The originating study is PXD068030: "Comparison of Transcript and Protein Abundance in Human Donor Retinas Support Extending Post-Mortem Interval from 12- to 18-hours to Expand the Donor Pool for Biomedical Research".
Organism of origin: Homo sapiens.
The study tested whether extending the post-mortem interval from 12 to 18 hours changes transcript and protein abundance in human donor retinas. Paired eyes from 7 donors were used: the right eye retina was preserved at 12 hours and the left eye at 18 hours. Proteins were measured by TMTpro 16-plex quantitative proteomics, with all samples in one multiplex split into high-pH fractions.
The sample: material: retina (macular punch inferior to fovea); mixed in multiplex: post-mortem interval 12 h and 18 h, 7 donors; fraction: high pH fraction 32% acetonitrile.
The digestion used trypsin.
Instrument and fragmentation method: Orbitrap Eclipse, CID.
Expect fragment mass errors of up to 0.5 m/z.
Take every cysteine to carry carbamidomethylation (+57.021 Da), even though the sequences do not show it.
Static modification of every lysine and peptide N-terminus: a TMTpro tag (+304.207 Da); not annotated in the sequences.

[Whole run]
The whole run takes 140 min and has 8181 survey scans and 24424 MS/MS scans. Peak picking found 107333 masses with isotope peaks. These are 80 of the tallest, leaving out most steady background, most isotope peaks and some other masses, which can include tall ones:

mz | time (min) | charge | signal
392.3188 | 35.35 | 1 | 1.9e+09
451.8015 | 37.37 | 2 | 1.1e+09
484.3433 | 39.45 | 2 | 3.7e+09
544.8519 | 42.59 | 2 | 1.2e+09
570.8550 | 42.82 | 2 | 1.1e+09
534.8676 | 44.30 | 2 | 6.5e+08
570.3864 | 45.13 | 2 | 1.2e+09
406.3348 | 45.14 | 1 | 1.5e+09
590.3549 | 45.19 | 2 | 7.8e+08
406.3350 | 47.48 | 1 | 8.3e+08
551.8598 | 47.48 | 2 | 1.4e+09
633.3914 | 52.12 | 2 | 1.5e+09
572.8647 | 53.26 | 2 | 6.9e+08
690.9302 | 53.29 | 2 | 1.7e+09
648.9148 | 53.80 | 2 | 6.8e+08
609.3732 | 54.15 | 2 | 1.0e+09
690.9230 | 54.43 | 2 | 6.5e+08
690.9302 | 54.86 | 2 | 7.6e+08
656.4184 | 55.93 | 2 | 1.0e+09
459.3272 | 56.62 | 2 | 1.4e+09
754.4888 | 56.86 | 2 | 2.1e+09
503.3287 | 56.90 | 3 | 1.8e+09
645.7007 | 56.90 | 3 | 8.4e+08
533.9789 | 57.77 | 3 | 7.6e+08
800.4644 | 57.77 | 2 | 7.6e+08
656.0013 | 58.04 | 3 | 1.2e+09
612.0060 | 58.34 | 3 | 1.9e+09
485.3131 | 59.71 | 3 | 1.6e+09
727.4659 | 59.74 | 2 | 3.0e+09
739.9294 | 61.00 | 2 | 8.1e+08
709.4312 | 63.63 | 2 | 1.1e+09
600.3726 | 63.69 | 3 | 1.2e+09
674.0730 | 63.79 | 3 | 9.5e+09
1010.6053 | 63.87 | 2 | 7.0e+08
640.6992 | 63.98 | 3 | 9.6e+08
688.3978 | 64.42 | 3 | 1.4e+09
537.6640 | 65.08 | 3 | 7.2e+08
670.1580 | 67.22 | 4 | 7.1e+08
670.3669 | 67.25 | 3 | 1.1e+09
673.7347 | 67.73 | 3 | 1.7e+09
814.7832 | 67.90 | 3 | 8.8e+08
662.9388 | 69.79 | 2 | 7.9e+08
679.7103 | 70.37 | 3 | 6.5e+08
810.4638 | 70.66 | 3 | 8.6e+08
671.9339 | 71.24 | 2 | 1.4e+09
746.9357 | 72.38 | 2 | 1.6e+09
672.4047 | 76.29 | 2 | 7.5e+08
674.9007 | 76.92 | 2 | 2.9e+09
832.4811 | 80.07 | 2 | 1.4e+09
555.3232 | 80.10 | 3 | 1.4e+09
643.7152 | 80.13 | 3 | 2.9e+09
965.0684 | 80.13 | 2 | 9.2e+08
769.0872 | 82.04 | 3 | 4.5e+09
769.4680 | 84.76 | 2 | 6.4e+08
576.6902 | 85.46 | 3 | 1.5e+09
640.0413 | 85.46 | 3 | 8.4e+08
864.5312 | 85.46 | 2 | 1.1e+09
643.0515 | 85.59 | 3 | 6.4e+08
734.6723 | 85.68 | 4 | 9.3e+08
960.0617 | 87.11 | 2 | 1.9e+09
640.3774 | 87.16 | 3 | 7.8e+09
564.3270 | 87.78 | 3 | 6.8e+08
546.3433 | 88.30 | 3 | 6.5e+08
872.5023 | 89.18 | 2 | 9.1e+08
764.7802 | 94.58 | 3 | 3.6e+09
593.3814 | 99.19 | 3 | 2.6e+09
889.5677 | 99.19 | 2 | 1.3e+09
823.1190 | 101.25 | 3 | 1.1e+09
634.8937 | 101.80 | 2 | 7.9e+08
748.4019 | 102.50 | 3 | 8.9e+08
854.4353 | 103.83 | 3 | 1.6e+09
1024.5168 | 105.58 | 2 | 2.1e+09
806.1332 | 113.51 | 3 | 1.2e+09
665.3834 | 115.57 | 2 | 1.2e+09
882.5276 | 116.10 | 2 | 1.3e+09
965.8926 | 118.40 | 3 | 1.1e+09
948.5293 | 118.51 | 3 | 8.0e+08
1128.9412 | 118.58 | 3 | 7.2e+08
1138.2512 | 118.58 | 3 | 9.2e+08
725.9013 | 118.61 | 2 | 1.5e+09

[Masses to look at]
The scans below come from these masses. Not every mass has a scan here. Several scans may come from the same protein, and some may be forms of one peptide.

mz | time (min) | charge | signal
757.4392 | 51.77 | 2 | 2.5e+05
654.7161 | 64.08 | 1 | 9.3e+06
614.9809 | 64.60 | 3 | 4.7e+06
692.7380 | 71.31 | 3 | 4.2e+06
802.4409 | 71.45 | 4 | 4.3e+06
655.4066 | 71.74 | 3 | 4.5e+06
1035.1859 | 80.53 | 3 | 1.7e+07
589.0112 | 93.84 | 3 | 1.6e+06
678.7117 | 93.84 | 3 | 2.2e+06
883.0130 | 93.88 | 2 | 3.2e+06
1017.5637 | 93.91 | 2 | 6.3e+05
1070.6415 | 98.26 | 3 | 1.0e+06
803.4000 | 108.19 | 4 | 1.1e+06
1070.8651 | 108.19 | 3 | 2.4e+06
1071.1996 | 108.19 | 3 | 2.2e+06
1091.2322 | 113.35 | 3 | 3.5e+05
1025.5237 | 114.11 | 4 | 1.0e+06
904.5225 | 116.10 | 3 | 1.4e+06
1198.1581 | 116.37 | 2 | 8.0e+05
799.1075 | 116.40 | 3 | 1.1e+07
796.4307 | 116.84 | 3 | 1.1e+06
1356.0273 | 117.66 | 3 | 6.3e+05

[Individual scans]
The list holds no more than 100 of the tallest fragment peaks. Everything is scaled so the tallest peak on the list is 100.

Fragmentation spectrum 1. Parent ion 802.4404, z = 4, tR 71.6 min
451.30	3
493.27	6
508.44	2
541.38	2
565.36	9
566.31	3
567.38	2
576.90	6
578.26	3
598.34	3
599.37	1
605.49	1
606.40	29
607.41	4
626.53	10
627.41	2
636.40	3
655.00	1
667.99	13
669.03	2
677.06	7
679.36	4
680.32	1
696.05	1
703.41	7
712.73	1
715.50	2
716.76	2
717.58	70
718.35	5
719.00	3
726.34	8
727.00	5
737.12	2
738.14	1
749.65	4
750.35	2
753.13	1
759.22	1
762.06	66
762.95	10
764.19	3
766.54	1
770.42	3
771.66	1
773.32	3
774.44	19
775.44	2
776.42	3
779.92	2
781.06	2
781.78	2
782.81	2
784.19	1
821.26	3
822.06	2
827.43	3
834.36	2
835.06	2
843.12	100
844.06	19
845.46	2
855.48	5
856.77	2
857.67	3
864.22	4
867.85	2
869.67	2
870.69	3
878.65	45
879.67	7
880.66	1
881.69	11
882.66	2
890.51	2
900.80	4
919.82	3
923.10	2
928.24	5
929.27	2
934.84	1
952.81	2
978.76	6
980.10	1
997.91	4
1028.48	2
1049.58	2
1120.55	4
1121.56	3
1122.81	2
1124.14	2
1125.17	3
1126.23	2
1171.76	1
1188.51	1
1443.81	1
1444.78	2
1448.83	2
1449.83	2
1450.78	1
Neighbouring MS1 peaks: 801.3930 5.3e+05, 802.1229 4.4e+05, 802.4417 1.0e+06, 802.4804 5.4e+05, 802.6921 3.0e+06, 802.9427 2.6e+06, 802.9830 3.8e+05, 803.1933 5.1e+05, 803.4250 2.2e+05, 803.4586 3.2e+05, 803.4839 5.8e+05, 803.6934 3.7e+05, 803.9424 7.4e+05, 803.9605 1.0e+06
Call: SSGPTSLFAVTVAPPGARQ(+0.98)GQQQAGGK, 35%; or SSGPTSLFAVTVAPPGARQGQ(+0.98)QQAGGK, 25%; or SSGPTSLFAVTVAPPGARQGQQ(+0.98)QAGGK, 25%; or SSGPTSLFAVTVAPPGARQGQQQ(+0.98)AGGK, 10%
Too few site-determining ions to place the modification firmly.
Protein: Heterogeneous nuclear ribonucleoprotein U (HNRNPU, Q00839)
Annotated peaks for the first candidate:
  565.36 y(3) +GGK
  636.40 y(4) +A
  717.58 y(11)++
  843.12 y(14)++ +PPG
  878.65 y(15)++ +A
  928.24 y(16)++ +V
  978.76 y(17)++ +T
  626.53 b(10)++
  726.34 b(12)++ +TV
  762.06 b(13)++ +A
  923.10 b(17)++
  566.31 y(3) isotope

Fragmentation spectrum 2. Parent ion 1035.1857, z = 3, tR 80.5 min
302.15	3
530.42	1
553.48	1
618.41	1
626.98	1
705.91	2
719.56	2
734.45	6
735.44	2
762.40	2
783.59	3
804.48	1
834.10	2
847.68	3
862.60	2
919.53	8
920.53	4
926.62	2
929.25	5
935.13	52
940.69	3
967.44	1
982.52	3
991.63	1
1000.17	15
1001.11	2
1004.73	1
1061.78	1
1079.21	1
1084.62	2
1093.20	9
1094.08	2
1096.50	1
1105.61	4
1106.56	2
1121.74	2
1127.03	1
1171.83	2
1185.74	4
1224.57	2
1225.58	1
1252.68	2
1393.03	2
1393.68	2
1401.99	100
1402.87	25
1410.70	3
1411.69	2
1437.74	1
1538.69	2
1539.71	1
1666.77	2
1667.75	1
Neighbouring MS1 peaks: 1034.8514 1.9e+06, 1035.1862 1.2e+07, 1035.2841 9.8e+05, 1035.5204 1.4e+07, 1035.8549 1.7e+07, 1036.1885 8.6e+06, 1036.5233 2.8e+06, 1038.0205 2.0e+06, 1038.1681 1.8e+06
Call: NQSQGYNQWQQGQFWGQKPW, 99%
Protein: Heterogeneous nuclear ribonucleoprotein U (HNRNPU, Q00839)
Annotated peaks:
  302.15 y(2) +PW
  734.45 y(3) +K
  919.53 y(5) +GQ
  1105.61 y(6) +W
  1252.68 y(7) +F
  783.59 y(10)++ +QGQ
  847.68 y(11)++ +Q
  940.69 y(12)++ +W
  762.40 b(4)
  982.52 b(6) +GY
  1096.50 b(7) +N
  1224.57 b(8) +Q
  1410.70 b(9) +W
  1538.69 b(10) +Q
  1666.77 b(11) +Q
  834.10 b(11)++
  1000.17 b(14)++ +GQF
  1093.20 b(15)++ +W
  1121.74 b(16)++ +G
  1185.74 b(17)++ +Q
  1401.99 b(18)++ +K
  935.13 b(18)+++
  1393.68 b(9)-NH3
  735.44 y(3) isotope
  920.53 y(5) isotope
  1106.56 y(6) isotope
  1225.58 b(8) isotope
  1411.69 b(9) isotope
  1539.71 b(10) isotope
  1667.75 b(11) isotope

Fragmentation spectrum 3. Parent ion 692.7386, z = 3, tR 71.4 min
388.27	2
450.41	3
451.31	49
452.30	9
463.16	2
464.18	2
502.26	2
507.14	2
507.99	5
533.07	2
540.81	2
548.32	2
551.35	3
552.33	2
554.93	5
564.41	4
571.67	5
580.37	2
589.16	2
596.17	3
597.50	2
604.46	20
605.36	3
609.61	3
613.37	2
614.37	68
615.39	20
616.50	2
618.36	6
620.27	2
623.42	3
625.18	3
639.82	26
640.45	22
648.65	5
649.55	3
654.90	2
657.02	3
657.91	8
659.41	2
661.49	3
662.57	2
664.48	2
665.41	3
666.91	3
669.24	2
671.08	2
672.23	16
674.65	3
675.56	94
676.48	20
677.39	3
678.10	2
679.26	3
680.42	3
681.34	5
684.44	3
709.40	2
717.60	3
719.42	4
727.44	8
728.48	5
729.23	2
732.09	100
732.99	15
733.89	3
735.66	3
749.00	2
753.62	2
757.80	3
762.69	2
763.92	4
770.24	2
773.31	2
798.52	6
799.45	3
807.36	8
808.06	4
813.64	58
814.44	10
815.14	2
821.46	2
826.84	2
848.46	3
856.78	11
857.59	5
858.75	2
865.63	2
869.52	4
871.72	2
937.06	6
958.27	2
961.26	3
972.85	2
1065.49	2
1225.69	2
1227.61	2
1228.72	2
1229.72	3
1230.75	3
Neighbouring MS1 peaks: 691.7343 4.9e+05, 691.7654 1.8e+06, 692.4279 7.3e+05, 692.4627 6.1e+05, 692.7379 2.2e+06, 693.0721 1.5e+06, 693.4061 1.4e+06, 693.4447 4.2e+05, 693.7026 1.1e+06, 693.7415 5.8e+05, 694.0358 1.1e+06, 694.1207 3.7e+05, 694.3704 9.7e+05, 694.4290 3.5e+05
Call: STIQNPYVAALYK, 99%
Protein: Phospholipid phosphatase 3 (PLPP3, O14495)
Annotated peaks:
  451.31 y(1) +K
  614.37 y(2) +Y
  727.44 y(3) +L
  798.52 y(4) +A
  869.52 y(5) +A
  1228.72 y(8) +PYV
  672.23 y(9)++ +N
  848.46 b(5)
  604.46 b(8)++ +PYV
  639.82 b(9)++ +A
  675.56 b(10)++ +A
  732.09 b(11)++ +L
  813.64 b(12)++ +Y
  452.30 y(1) isotope
  615.39 y(2) isotope
  728.48 y(3) isotope
  799.45 y(4) isotope

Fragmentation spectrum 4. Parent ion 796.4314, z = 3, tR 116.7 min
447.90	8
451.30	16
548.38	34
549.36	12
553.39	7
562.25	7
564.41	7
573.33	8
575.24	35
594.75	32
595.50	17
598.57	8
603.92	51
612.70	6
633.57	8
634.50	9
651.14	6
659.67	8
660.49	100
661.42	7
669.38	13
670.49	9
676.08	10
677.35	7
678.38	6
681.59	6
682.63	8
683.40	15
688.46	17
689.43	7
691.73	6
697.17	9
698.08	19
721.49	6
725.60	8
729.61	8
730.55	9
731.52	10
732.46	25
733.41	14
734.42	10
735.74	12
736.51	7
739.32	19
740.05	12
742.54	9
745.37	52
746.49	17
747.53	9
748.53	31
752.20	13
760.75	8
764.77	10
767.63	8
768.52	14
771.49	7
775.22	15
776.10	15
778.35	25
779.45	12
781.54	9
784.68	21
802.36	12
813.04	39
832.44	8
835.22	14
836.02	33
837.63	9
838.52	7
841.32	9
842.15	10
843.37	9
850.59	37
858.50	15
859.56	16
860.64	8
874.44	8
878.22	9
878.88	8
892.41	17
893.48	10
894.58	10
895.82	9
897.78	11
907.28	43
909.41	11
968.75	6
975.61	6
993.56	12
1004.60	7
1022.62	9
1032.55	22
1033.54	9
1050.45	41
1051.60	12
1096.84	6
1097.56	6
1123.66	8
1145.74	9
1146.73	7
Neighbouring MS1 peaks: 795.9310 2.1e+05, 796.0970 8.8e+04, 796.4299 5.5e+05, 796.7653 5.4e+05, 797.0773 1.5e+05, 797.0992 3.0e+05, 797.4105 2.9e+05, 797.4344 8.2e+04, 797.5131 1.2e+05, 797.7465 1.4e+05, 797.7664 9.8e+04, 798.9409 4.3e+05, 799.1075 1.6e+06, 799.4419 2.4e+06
Call: LFSEIQTTLGTFGLN(+0.98)GLDR, 90%
Protein: WASH complex subunit 5 (WASHC5, Q12768)
Annotated peaks:
  575.24 y(5)
  688.46 y(6) +L
  745.37 y(7) +G
  892.41 y(8) +F
  1050.45 y(10) +GT
  683.40 y(13)++ +TTL
  1022.62 b(6)
  1123.66 b(7) +T
  669.38 b(9)++ +TL
  698.08 b(10)++ +G
  748.53 b(11)++ +T
  850.59 b(13)++ +FG
  907.28 b(14)++ +L
  874.44 y(8)-H2O
  1004.60 b(6)-H2O
  660.49 b(9)-H2O++
  813.04 b(12)-H2O++
  689.43 y(6) isotope
  746.49 y(7) isotope
  893.48 y(8) isotope
  1051.60 y(10) isotope

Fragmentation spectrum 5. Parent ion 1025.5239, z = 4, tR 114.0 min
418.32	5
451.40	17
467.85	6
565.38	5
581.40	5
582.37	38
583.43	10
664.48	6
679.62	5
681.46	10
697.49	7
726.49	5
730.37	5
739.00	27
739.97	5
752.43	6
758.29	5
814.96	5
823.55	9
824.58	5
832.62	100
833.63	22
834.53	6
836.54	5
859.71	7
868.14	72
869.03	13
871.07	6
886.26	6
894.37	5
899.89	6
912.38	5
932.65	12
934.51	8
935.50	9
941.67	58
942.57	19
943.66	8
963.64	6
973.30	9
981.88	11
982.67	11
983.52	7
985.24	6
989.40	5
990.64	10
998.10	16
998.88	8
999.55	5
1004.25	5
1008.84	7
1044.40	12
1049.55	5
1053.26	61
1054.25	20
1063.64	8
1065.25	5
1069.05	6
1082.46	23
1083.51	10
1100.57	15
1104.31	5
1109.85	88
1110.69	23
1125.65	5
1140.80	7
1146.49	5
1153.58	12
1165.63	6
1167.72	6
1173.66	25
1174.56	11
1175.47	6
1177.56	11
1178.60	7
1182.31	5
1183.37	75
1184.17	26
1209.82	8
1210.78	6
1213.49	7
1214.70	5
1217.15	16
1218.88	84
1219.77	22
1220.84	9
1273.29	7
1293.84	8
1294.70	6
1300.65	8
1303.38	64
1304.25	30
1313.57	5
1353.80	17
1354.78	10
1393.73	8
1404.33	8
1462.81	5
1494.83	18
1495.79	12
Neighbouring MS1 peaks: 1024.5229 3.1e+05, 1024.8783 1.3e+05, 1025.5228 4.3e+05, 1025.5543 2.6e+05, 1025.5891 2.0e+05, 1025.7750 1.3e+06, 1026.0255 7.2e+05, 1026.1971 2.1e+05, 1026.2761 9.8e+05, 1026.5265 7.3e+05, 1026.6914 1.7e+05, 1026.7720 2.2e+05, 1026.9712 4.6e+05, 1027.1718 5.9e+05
Call: IFVGNVDGADTTPEELAALFAPYGTVM(+15.99)SCAVMK, 99%
Protein: RNA-binding protein 14 (RBM14, Q96PK6)
Annotated peaks:
  451.40 y(1) +K
  582.37 y(2) +M
  681.46 y(3) +V
  752.43 y(4) +A
  999.55 y(6) +SC
  1146.49 y(7) +M(+15.99)
  832.62 y(12)++
  868.14 y(13)++ +A
  941.67 y(14)++ +F
  998.10 y(15)++ +L
  1069.05 y(17)++ +AA
  1125.65 y(18)++ +L
  1303.38 y(21)++ +PEE
  1353.80 y(22)++ +T
  1404.33 y(23)++ +T
  418.32 b(1) +I
  934.51 b(6)
  1049.55 b(7) +D
  1177.56 b(9) +GA
  1393.73 b(11) +DT
  1494.83 b(12) +T
  1053.26 b(18)++
  1109.85 b(19)++ +L
  1183.37 b(20)++ +F
  1218.88 b(21)++ +A
  973.30 b(16)-H2O++
  1100.57 b(19)-H2O++
  1209.82 b(21)-H2O++
  583.43 y(2) isotope
  1178.60 b(9) isotope
  1495.79 b(12) isotope

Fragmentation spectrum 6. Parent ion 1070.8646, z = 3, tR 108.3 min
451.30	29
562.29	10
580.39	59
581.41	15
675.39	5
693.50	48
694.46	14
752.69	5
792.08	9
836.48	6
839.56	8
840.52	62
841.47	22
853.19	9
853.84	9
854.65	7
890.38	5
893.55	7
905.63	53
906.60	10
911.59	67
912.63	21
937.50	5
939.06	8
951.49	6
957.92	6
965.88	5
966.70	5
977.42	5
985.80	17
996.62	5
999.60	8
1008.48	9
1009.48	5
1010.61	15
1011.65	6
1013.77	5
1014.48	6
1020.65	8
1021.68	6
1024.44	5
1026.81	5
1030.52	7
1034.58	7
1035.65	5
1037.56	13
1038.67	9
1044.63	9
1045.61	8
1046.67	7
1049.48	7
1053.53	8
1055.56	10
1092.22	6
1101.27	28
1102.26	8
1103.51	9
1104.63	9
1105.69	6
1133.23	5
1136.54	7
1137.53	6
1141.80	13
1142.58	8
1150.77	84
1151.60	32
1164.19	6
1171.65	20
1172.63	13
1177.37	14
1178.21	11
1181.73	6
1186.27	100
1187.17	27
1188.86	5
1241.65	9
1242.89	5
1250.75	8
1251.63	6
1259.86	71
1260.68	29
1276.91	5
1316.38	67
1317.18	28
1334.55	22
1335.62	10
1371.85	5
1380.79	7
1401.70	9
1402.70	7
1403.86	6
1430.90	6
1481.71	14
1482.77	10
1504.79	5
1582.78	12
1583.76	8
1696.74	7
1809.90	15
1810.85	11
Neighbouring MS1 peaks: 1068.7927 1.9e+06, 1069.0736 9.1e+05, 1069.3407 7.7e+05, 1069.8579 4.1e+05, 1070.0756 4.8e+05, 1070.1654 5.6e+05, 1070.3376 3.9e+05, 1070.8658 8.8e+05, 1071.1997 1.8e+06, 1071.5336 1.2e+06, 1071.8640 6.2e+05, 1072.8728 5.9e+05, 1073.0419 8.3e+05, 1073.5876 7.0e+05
Call: LMTGEDGYYFTNLCCAVAFIEK, 99%
Protein: Rab5 GDP/GTP exchange factor (RABGEF1, Q9UJ41)
Annotated peaks:
  451.30 y(1) +K
  580.39 y(2) +E
  693.50 y(3) +I
  840.52 y(4) +F
  911.59 y(5) +A
  1010.61 y(6) +V
  1241.65 y(8) +CA
  1401.70 y(9) +C
  939.06 y(13)++
  1020.65 y(14)++ +Y
  836.48 b(5)
  951.49 b(6) +D
  1008.48 b(7) +G
  1171.65 b(8) +Y
  1334.55 b(9) +Y
  1481.71 b(10) +F
  1582.78 b(11) +T
  792.08 b(11)++
  1696.74 b(12) +N
  1809.90 b(13) +L
  905.63 b(13)++
  985.80 b(14)++ +C
  1101.27 b(16)++ +CA
  1150.77 b(17)++ +V
  1186.27 b(18)++ +A
  1259.86 b(19)++ +F
  1316.38 b(20)++ +I
  1380.79 b(21)++ +E
  562.29 y(2)-H2O
  675.39 y(3)-H2O
  893.55 y(5)-H2O
  1141.80 b(17)-H2O++
  1250.75 b(19)-H2O++
  581.41 y(2) isotope
  694.46 y(3) isotope
  841.47 y(4) isotope
  912.63 y(5) isotope
  1009.48 b(7) isotope
  1011.65 y(6) isotope
  1172.63 b(8) isotope
  1335.62 b(9) isotope
  1402.70 y(9) isotope
  1482.77 b(10) isotope
  1583.76 b(11) isotope
  1810.85 b(13) isotope

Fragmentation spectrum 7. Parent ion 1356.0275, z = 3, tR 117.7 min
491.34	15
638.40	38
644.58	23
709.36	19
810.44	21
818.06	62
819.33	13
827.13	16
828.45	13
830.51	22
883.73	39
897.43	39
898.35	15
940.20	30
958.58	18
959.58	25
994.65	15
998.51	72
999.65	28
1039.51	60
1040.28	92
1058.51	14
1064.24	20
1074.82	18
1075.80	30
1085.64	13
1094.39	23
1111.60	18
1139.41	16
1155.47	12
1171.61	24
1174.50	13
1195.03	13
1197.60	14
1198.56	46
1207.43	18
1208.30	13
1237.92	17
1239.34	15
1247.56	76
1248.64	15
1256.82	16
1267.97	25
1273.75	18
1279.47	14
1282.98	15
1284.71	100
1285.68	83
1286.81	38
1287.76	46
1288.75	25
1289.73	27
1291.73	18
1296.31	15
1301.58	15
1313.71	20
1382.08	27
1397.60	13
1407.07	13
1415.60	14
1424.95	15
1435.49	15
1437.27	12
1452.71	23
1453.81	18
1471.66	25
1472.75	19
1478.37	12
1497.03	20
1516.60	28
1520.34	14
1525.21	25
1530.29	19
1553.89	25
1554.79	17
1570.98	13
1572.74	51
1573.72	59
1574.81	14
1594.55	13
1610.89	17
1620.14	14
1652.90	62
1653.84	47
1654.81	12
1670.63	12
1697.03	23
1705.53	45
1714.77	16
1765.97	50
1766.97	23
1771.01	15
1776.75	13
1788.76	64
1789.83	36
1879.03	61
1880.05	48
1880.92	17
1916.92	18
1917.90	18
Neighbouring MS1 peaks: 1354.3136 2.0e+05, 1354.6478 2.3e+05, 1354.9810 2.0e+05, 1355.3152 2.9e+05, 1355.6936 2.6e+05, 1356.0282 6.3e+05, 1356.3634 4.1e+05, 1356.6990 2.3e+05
Call: LEGLLENTDYTVLLQAAQDTTWSSITSTAFTTGGR isolated at M+1, 95%
Protein: Tenascin-R (TNR, Q92752)
Annotated peaks:
  491.34 y(5)
  638.40 y(6) +F
  709.36 y(7) +A
  810.44 y(8) +T
  897.43 y(9) +S
  998.51 y(10) +T
  1111.60 y(11) +I
  1198.56 y(12) +S
  1285.68 y(13) +S
  1471.66 y(14) +W
  1572.74 y(15) +T
  1788.76 y(17) +DT
  1916.92 y(18) +Q
  994.65 y(19)++ +A
  1207.43 y(23)++
  1256.82 y(24)++ +V
  1497.03 y(28)++
  830.51 b(5)
  959.58 b(6) +E
  1289.73 b(9) +NTD
  1452.71 b(10) +Y
  1652.90 b(12) +TV
  1765.97 b(13) +L
  1879.03 b(14) +L
  1139.41 b(18)++
  1247.56 b(20)++ +DT
  1705.53 b(29)-H2O++
  1553.89 y(29)++ or b(11)
  898.35 y(9) isotope
  999.65 y(10) isotope
  1286.81 y(13) isotope
  1453.81 b(10) isotope
  1472.75 y(14) isotope
  1573.72 y(15) isotope
  1653.84 b(12) isotope
  1766.97 b(13) isotope
  1789.83 y(17) isotope
  1880.05 b(14) isotope
  1917.90 y(18) isotope

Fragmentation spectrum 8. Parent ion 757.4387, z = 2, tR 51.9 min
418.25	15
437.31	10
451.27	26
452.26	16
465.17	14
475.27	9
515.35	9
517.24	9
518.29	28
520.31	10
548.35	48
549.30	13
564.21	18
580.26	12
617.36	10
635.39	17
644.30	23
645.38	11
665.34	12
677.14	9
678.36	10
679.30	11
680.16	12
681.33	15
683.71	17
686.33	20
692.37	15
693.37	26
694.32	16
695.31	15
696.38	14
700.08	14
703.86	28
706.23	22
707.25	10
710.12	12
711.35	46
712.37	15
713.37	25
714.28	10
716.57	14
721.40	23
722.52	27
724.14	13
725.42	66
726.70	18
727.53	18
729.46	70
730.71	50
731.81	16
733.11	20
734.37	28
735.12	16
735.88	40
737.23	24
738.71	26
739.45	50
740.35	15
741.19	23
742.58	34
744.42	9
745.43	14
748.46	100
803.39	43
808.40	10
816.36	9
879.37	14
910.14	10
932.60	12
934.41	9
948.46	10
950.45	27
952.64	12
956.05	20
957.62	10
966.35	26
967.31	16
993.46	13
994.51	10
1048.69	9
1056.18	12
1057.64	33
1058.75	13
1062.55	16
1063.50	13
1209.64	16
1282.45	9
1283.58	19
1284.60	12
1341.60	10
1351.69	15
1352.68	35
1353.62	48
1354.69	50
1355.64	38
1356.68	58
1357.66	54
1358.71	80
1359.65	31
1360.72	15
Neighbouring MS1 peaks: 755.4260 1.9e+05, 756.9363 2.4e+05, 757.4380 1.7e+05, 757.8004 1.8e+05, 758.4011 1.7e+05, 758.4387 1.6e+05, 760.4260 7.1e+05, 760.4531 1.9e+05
Call: CVFPASPK, 99%
Protein: HEAT repeat-containing protein 5A (HEATR5A, Q86XA9)
Annotated peaks:
  451.27 y(1) +K
  548.35 y(2) +P
  635.39 y(3) +S
  706.23 y(4) +A
  803.39 y(5) +P
  950.45 y(6) +F
  465.17 b(1) +C
  564.21 b(2) +V
  711.35 b(3) +F
  808.40 b(4) +P
  879.37 b(5) +A
  966.35 b(6) +S
  617.36 y(3)-H2O
  693.37 b(3)-H2O
  948.46 b(6)-H2O
  437.31 a(1)
  748.46 precursor-H2O++
  549.30 y(2) isotope
  707.25 y(4) isotope
  712.37 b(3) isotope
  967.31 b(6) isotope

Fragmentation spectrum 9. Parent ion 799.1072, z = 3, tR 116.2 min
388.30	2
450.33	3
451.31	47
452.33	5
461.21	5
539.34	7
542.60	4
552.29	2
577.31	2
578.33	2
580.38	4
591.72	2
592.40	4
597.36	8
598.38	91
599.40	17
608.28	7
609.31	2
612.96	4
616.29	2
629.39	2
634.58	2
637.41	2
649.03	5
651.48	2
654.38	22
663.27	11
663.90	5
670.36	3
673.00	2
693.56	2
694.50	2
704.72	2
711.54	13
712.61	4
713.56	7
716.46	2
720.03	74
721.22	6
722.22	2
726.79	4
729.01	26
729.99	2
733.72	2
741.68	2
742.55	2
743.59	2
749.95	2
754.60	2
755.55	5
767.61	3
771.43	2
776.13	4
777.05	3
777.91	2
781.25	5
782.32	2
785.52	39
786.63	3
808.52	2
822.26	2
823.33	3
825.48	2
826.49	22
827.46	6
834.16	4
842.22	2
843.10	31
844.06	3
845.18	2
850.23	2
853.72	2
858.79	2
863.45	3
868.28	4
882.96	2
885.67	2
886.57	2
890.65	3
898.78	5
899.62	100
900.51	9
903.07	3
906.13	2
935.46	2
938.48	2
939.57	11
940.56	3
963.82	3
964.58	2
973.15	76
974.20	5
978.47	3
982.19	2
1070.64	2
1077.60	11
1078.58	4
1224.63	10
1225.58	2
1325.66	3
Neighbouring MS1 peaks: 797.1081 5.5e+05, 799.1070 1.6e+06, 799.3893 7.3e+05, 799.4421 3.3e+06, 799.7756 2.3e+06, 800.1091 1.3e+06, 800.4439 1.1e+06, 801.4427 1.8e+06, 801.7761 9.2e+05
Call: TAGDTLDVFTMIDIFK, 99%
Protein: Neuronal membrane glycoprotein M6-a (GPM6A, P51674)
Annotated peaks:
  451.31 y(1) +K
  598.38 y(2) +F
  711.54 y(3) +I
  826.49 y(4) +D
  939.57 y(5) +I
  1070.64 y(6) +M
  863.45 b(6)
  978.47 b(7) +D
  1077.60 b(8) +V
  1224.63 b(9) +F
  1325.66 b(10) +T
  663.27 b(10)++
  729.01 b(11)++ +M
  785.52 b(12)++ +I
  843.10 b(13)++ +D
  899.62 b(14)++ +I
  973.15 b(15)++ +F
  580.38 y(2)-H2O
  654.38 b(10)-H2O++
  720.03 b(11)-H2O++
  452.33 y(1) isotope
  599.40 y(2) isotope
  712.61 y(3) isotope
  827.46 y(4) isotope
  940.56 y(5) isotope
  1078.58 b(8) isotope
  1225.58 b(9) isotope

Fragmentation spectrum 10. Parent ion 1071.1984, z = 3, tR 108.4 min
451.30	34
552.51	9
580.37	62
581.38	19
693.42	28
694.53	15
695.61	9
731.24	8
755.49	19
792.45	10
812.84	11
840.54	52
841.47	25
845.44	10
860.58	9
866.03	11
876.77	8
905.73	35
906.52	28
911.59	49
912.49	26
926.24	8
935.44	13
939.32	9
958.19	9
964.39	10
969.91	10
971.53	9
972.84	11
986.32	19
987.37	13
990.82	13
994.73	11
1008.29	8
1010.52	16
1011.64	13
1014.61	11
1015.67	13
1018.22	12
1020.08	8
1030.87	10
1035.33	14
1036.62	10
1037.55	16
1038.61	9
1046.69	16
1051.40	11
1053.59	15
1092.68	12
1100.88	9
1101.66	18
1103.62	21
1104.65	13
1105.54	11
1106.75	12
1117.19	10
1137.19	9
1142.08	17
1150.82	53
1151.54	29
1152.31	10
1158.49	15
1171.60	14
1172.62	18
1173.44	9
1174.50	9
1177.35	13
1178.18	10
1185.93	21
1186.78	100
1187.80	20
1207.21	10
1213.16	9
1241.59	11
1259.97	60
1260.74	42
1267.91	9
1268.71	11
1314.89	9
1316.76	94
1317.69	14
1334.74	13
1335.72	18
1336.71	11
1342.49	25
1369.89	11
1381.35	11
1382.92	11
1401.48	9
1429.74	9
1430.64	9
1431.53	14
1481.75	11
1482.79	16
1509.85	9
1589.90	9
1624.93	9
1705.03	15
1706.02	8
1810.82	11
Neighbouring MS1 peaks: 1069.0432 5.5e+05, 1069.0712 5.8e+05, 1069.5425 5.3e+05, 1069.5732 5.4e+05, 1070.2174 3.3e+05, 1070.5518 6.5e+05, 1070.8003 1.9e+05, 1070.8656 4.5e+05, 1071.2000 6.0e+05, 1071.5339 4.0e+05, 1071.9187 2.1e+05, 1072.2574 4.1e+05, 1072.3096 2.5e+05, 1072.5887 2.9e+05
Compared with scan 6, the neutral mass is about 1.00 Da heavier. Recurring here: that scan's b(20)++, y(1), y(2), y(3), y(4), y(5), y(6) and y(8).
Call: LMTGEDGYYFTN(+0.98)LCCAVAFIEK, 85%; or LMTGEDGYYFTNLCCAVAFIEK isolated at M+1, 5%
The 1 Da shift has two readings: isotope or deamidation.
Protein: Rab5 GDP/GTP exchange factor (RABGEF1, Q9UJ41)
Annotated peaks for the first candidate:
  451.30 y(1) +K
  580.37 y(2) +E
  693.42 y(3) +I
  840.54 y(4) +F
  911.59 y(5) +A
  1010.52 y(6) +V
  1241.59 y(8) +CA
  866.03 y(12)++
  1171.60 b(8)
  1481.75 b(10) +YF
  1810.82 b(13) +TN(+0.98)L
  905.73 b(13)++
  1101.66 b(16)++ +CCA
  1150.82 b(17)++ +V
  1186.78 b(18)++ +A
  1259.97 b(19)++ +F
  1316.76 b(20)++ +I
  1381.35 b(21)++ +E
  581.38 y(2) isotope
  694.53 y(3) isotope
  841.47 y(4) isotope
  912.49 y(5) isotope
  1011.64 y(6) isotope

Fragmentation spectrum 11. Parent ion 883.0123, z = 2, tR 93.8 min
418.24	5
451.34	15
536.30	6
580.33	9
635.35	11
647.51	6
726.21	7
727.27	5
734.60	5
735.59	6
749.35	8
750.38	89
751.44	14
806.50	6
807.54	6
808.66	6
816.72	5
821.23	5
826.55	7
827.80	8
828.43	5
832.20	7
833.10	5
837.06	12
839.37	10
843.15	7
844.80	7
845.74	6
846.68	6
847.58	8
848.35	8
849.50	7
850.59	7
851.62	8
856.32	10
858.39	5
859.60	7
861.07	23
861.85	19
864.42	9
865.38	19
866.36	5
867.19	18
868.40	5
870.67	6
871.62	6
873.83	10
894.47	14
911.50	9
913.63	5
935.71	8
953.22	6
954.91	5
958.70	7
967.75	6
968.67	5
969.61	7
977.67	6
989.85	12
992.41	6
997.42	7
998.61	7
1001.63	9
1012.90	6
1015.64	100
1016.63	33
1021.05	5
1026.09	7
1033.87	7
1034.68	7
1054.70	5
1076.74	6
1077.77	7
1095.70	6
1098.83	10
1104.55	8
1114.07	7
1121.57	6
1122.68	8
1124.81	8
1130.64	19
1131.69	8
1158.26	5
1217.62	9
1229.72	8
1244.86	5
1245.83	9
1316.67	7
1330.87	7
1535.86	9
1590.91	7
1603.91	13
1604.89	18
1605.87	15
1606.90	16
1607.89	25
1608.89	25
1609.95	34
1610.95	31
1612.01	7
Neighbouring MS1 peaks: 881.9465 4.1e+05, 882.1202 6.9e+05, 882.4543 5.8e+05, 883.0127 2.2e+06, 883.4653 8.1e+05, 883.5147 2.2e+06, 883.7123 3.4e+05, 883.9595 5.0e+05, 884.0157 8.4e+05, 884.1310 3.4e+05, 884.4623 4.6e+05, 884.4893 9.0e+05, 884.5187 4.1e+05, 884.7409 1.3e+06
Call: GSSVDGSPLLLFLR, 99%
Protein: Nucleolar protein 9 (NOP9, Q86U38)
Annotated peaks:
  871.62 y(7)
  958.70 y(8) +S
  1015.64 y(9) +G
  1130.64 y(10) +D
  1229.72 y(11) +V
  1316.67 y(12) +S
  536.30 b(3) +GSS
  635.35 b(4) +V
  750.38 b(5) +D
  807.54 b(6) +G
  894.47 b(7) +S
  1104.55 b(9) +PL
  1217.62 b(10) +L
  1330.87 b(11) +L
  1590.91 b(13) +FL
  418.24 y(3)-NH3
  998.61 y(9)-NH3
  873.83 precursor-H2O++
  751.44 b(5) isotope
  1016.63 y(9) isotope
  1131.69 y(10) isotope

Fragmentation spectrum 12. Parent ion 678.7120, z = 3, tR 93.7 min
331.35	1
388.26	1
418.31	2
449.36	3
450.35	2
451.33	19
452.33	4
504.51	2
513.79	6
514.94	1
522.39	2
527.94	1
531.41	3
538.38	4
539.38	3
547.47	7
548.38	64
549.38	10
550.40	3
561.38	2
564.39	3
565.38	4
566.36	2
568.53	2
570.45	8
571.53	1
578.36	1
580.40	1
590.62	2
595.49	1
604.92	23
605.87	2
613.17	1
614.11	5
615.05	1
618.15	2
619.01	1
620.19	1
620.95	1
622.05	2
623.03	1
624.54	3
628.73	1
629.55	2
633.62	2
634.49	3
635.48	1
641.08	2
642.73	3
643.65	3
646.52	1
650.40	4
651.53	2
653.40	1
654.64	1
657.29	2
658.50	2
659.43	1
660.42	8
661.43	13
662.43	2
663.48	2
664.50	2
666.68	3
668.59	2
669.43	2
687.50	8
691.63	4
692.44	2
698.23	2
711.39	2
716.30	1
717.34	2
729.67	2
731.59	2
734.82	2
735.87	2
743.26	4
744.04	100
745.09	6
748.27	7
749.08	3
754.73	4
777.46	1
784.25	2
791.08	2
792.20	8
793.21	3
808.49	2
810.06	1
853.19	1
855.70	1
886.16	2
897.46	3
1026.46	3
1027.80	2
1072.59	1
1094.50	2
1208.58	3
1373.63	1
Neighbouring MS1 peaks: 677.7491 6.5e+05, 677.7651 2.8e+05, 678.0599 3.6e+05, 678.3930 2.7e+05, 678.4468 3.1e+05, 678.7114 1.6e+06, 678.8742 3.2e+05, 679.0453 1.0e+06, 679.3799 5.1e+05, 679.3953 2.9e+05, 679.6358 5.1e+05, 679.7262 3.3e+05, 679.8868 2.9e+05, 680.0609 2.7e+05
Call: SFDGWEISFIPK, 99%
Protein: Tenascin-R (TNR, Q92752)
Annotated peaks:
  451.33 y(1) +K
  548.38 y(2) +P
  661.43 y(3) +I
  808.49 y(4) +F
  897.46 b(5)
  1026.46 b(6) +E
  513.79 b(6)++
  570.45 b(7)++ +I
  614.11 b(8)++ +S
  687.50 b(9)++ +F
  744.04 b(10)++ +I
  531.41 y(2)-NH3
  1208.58 b(8)-H2O
  604.92 b(8)-H2O++
  452.33 y(1) isotope
  549.38 y(2) isotope

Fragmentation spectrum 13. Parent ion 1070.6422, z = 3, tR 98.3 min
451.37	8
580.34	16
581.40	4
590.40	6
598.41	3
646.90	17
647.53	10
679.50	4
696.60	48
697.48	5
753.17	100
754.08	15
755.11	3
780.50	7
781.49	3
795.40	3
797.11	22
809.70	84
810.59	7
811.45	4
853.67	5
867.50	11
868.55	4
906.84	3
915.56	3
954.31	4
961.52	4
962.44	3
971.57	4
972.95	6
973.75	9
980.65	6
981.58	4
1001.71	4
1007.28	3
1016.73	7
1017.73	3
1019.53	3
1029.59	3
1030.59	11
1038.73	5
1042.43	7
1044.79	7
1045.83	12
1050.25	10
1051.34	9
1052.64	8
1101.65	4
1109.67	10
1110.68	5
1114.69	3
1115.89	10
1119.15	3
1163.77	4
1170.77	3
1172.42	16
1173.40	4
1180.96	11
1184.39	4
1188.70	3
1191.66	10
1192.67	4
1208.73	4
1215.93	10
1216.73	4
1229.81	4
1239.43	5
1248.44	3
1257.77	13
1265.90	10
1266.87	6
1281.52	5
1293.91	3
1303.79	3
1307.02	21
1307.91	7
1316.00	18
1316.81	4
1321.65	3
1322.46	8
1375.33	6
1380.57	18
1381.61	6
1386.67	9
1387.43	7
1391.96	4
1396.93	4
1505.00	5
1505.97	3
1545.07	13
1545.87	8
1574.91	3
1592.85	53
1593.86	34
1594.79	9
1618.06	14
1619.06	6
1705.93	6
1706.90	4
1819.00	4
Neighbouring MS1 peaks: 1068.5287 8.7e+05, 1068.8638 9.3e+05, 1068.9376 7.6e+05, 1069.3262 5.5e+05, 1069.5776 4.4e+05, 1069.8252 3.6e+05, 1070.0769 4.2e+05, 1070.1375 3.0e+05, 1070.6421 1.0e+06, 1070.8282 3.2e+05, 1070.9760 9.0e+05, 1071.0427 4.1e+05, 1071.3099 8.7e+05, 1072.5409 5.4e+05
Call: KELSLLVLLPDDGVELSTVEK, 99%
Protein: Serpin B9 (SERPINB9, P50453)
Annotated peaks:
  451.37 y(1) +K
  580.34 y(2) +E
  679.50 y(3) +V
  780.50 y(4) +T
  867.50 y(5) +S
  980.65 y(6) +L
  1109.67 y(7) +E
  1208.73 y(8) +V
  1592.85 y(12)
  797.11 y(12)++
  1705.93 y(13) +L
  853.67 y(13)++
  1819.00 y(14) +L
  590.40 b(5)++
  646.90 b(6)++ +L
  1391.96 b(7) +V
  696.60 b(7)++
  1505.00 b(8) +L
  753.17 b(8)++
  1618.06 b(9) +L
  809.70 b(9)++
  915.56 b(11)++ +PD
  1001.71 b(13)++ +DG
  1115.89 b(15)++ +VE
  1172.42 b(16)++ +L
  1215.93 b(17)++ +S
  1316.00 b(19)++ +TV
  1380.57 b(20)++ +E
  1191.66 y(8)-NH3
  1307.02 b(19)-H2O++
  1265.90 y(9) or b(18)++
  581.40 y(2) isotope
  781.49 y(4) isotope
  868.55 y(5) isotope
  981.58 y(6) isotope
  1110.68 y(7) isotope
  1192.67 y(8)-NH3 isotope
  1505.97 b(8) isotope
  1593.86 y(12) isotope
  1619.06 b(9) isotope
  1706.90 y(13) isotope

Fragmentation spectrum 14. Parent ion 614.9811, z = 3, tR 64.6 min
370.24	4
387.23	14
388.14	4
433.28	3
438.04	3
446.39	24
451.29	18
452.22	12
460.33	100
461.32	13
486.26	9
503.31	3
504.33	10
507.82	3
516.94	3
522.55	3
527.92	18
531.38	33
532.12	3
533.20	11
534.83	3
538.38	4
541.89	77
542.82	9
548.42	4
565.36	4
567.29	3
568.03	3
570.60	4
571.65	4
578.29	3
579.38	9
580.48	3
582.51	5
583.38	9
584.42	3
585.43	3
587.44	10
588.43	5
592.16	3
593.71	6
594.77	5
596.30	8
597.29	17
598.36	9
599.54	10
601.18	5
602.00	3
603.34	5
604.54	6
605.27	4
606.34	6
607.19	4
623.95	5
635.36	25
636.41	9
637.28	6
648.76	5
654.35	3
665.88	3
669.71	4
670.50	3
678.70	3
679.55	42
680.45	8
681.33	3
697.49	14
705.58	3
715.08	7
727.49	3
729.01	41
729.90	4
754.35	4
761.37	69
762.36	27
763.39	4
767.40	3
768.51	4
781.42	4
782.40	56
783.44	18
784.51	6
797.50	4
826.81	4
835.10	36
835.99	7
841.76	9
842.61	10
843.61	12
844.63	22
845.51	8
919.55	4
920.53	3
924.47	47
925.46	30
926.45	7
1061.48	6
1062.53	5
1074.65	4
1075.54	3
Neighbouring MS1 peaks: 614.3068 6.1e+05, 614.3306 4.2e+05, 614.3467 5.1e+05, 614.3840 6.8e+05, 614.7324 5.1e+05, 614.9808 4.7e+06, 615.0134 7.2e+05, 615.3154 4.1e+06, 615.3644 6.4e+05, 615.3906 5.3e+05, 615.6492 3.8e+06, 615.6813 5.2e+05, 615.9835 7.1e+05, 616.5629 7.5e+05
Call: QAMFHYFQVPDR, 99%
Protein: N-acetyl-D-glucosamine kinase (NAGK, Q9UJ70)
Annotated peaks:
  387.23 y(3) +PDR
  486.26 y(4) +V
  761.37 y(6) +FQ
  924.47 y(7) +Y
  1061.48 y(8) +H
  531.38 y(8)++
  433.28 b(1) +Q
  504.33 b(2) +A
  635.36 b(3) +M
  782.40 b(4) +F
  919.55 b(5) +H
  460.33 b(5)++
  541.89 b(6)++ +Y
  679.55 b(8)++ +FQ
  729.01 b(9)++ +V
  835.10 b(11)++ +PD
  597.29 y(5)-NH3
  388.14 y(3) isotope
  598.36 y(5)-NH3 isotope
  636.41 b(3) isotope
  762.36 y(6) isotope
  783.44 b(4) isotope
  920.53 b(5) isotope
  925.46 y(7) isotope

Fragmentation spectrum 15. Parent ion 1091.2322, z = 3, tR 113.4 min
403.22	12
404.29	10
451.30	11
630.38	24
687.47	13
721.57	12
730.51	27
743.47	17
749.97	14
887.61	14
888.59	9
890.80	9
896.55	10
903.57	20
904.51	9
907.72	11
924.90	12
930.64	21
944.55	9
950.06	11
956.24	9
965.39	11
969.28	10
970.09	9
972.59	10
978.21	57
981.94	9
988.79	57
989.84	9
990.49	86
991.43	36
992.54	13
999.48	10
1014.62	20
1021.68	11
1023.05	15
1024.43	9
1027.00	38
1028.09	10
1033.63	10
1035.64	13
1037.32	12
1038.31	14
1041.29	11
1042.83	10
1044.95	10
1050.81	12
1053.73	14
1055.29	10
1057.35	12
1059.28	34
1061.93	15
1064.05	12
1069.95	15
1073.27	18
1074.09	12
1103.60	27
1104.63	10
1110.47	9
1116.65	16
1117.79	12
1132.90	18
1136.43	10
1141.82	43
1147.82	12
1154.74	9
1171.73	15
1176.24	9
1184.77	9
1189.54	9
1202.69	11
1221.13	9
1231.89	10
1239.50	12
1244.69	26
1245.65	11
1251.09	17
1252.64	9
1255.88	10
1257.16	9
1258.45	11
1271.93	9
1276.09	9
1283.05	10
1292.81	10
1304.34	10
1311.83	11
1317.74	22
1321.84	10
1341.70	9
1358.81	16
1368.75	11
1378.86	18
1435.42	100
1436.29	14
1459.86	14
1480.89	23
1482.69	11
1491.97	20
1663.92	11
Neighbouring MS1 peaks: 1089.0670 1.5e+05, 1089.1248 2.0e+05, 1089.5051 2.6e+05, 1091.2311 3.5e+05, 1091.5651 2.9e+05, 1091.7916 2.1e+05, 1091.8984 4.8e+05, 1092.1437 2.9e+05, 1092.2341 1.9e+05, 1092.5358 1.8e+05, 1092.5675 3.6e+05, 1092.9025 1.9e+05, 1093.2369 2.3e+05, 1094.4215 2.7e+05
Call: VLGINEWQNTGFQYDVISCLNLLDR, 99%
Protein: Protein-L-histidine N-pros-methyltransferase (METTL9, Q9H1A3)
Annotated peaks:
  403.22 y(3) +LDR
  630.38 y(5) +NL
  743.47 y(6) +L
  903.57 y(7) +C
  990.49 y(8) +S
  1103.60 y(9) +I
  1202.69 y(10) +V
  1317.74 y(11) +D
  1014.62 y(17)++
  1171.73 y(19)++ +WQ
  687.47 b(4)
  930.64 b(6) +NE
  1116.65 b(7) +W
  1244.69 b(8) +Q
  1358.81 b(9) +N
  1459.86 b(10) +T
  1663.92 b(12) +GF
  896.55 b(13)++ +Q
  978.21 b(14)++ +Y
  1035.64 b(15)++ +D
  1141.82 b(17)++ +VI
  1321.84 b(20)++ +SCL
  1378.86 b(21)++ +N
  1435.42 b(22)++ +L
  1491.97 b(23)++ +L
  1341.70 b(9)-NH3
  887.61 b(13)-H2O++
  1027.00 b(15)-H2O++
  1176.24 b(18)-H2O++
  904.51 y(7) isotope
  991.43 y(8) isotope
  1104.63 y(9) isotope
  1117.79 b(7) isotope
  1245.65 b(8) isotope

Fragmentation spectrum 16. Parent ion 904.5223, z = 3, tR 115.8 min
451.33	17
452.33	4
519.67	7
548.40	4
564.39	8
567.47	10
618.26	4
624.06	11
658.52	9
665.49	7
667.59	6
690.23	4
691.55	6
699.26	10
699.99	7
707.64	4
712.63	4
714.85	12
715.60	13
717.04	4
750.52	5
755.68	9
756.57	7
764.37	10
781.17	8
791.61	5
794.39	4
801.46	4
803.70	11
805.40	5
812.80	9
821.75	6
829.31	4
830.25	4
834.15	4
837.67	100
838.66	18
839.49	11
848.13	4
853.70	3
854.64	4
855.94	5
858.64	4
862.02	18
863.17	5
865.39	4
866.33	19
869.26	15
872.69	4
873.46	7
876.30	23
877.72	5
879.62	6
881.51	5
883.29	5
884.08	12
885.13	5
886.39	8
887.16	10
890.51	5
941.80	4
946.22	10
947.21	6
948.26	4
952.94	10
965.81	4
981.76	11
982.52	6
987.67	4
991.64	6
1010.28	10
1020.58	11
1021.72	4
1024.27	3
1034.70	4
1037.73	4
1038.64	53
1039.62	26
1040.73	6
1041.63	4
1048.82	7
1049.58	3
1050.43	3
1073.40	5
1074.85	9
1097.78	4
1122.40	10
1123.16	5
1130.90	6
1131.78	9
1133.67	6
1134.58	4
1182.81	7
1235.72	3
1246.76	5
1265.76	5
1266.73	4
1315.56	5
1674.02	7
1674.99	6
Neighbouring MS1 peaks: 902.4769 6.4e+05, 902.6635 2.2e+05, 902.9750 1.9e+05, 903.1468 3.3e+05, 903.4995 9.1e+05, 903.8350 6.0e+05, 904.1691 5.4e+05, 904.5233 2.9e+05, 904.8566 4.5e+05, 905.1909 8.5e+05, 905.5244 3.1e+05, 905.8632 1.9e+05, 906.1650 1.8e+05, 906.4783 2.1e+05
Call: ICEVDLVISLNIPFETLK, 99%
Protein: Adenylate kinase 4, mitochondrial (AK4, P27144)
Annotated peaks:
  451.33 y(1) +K
  564.39 y(2) +L
  665.49 y(3) +T
  794.39 y(4) +E
  1038.64 y(6) +PF
  1265.76 y(8) +NI
  1034.70 b(6)
  1246.76 b(8) +VI
  624.06 b(8)++
  1674.02 b(12)
  837.67 b(12)++
  1074.85 b(16)++
  1020.58 y(6)-H2O
  887.16 y(13)-H2O++
  658.52 b(9)-H2O++
  714.85 b(10)-H2O++
  1122.40 b(17)-H2O++
  567.47 b(7)++ or y(7)-H2O++
  452.33 y(1) isotope
  1021.72 y(6)-H2O isotope
  1039.62 y(6) isotope
  1266.73 y(8) isotope
  1674.99 b(12) isotope

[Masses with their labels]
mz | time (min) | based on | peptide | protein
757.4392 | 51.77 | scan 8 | CVFPASPK | HEATR5A
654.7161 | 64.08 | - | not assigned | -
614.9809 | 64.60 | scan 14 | QAMFHYFQVPDR | NAGK
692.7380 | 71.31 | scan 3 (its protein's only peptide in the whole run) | STIQNPYVAALYK | PLPP3 (rests on one peptide)
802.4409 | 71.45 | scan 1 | SSGPTSLFAVTVAPPGARQ(+0.98)GQQQAGGK (site uncertain) | HNRNPU
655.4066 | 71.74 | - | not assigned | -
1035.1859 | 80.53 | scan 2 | NQSQGYNQWQQGQFWGQKPW | HNRNPU
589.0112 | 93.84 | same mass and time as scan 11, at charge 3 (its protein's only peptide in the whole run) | GSSVDGSPLLLFLR | NOP9 (rests on one peptide)
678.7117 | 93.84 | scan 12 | SFDGWEISFIPK | TNR
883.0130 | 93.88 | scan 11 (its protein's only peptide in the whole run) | GSSVDGSPLLLFLR | NOP9 (rests on one peptide)
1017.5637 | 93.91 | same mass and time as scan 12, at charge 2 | SFDGWEISFIPK | TNR
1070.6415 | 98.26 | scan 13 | KELSLLVLLPDDGVELSTVEK | SERPINB9
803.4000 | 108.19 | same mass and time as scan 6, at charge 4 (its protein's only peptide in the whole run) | LMTGEDGYYFTNLCCAVAFIEK | RABGEF1 (rests on one peptide)
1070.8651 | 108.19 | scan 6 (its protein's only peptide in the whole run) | LMTGEDGYYFTNLCCAVAFIEK | RABGEF1 (rests on one peptide)
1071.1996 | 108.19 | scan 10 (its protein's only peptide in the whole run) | LMTGEDGYYFTN(+0.98)LCCAVAFIEK | RABGEF1 (rests on one peptide)
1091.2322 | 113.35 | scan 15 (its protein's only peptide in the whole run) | VLGINEWQNTGFQYDVISCLNLLDR | METTL9 (rests on one peptide)
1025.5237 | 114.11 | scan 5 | IFVGNVDGADTTPEELAALFAPYGTVM(+15.99)SCAVMK | RBM14
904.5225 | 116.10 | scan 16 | ICEVDLVISLNIPFETLK | AK4
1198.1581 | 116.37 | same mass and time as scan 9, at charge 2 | TAGDTLDVFTMIDIFK | GPM6A
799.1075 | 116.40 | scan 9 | TAGDTLDVFTMIDIFK | GPM6A
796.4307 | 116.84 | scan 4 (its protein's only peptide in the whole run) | LFSEIQTTLGTFGLN(+0.98)GLDR | WASHC5 (rests on one peptide)
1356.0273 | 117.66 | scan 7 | LEGLLENTDYTVLLQAAQDTTWSSITSTAFTTGGR isolated at M+1 | TNR

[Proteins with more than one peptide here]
- Scans 1 and 2: 2 peptides of Heterogeneous nuclear ribonucleoprotein U (HNRNPU, Q00839). These scans cover residues 187-213 and 797-816 of its 825 residues.
- Scans 7 and 12: 2 peptides of Tenascin-R (TNR, Q92752). These scans cover residues 441-452 and 1096-1130 of its 1358 residues.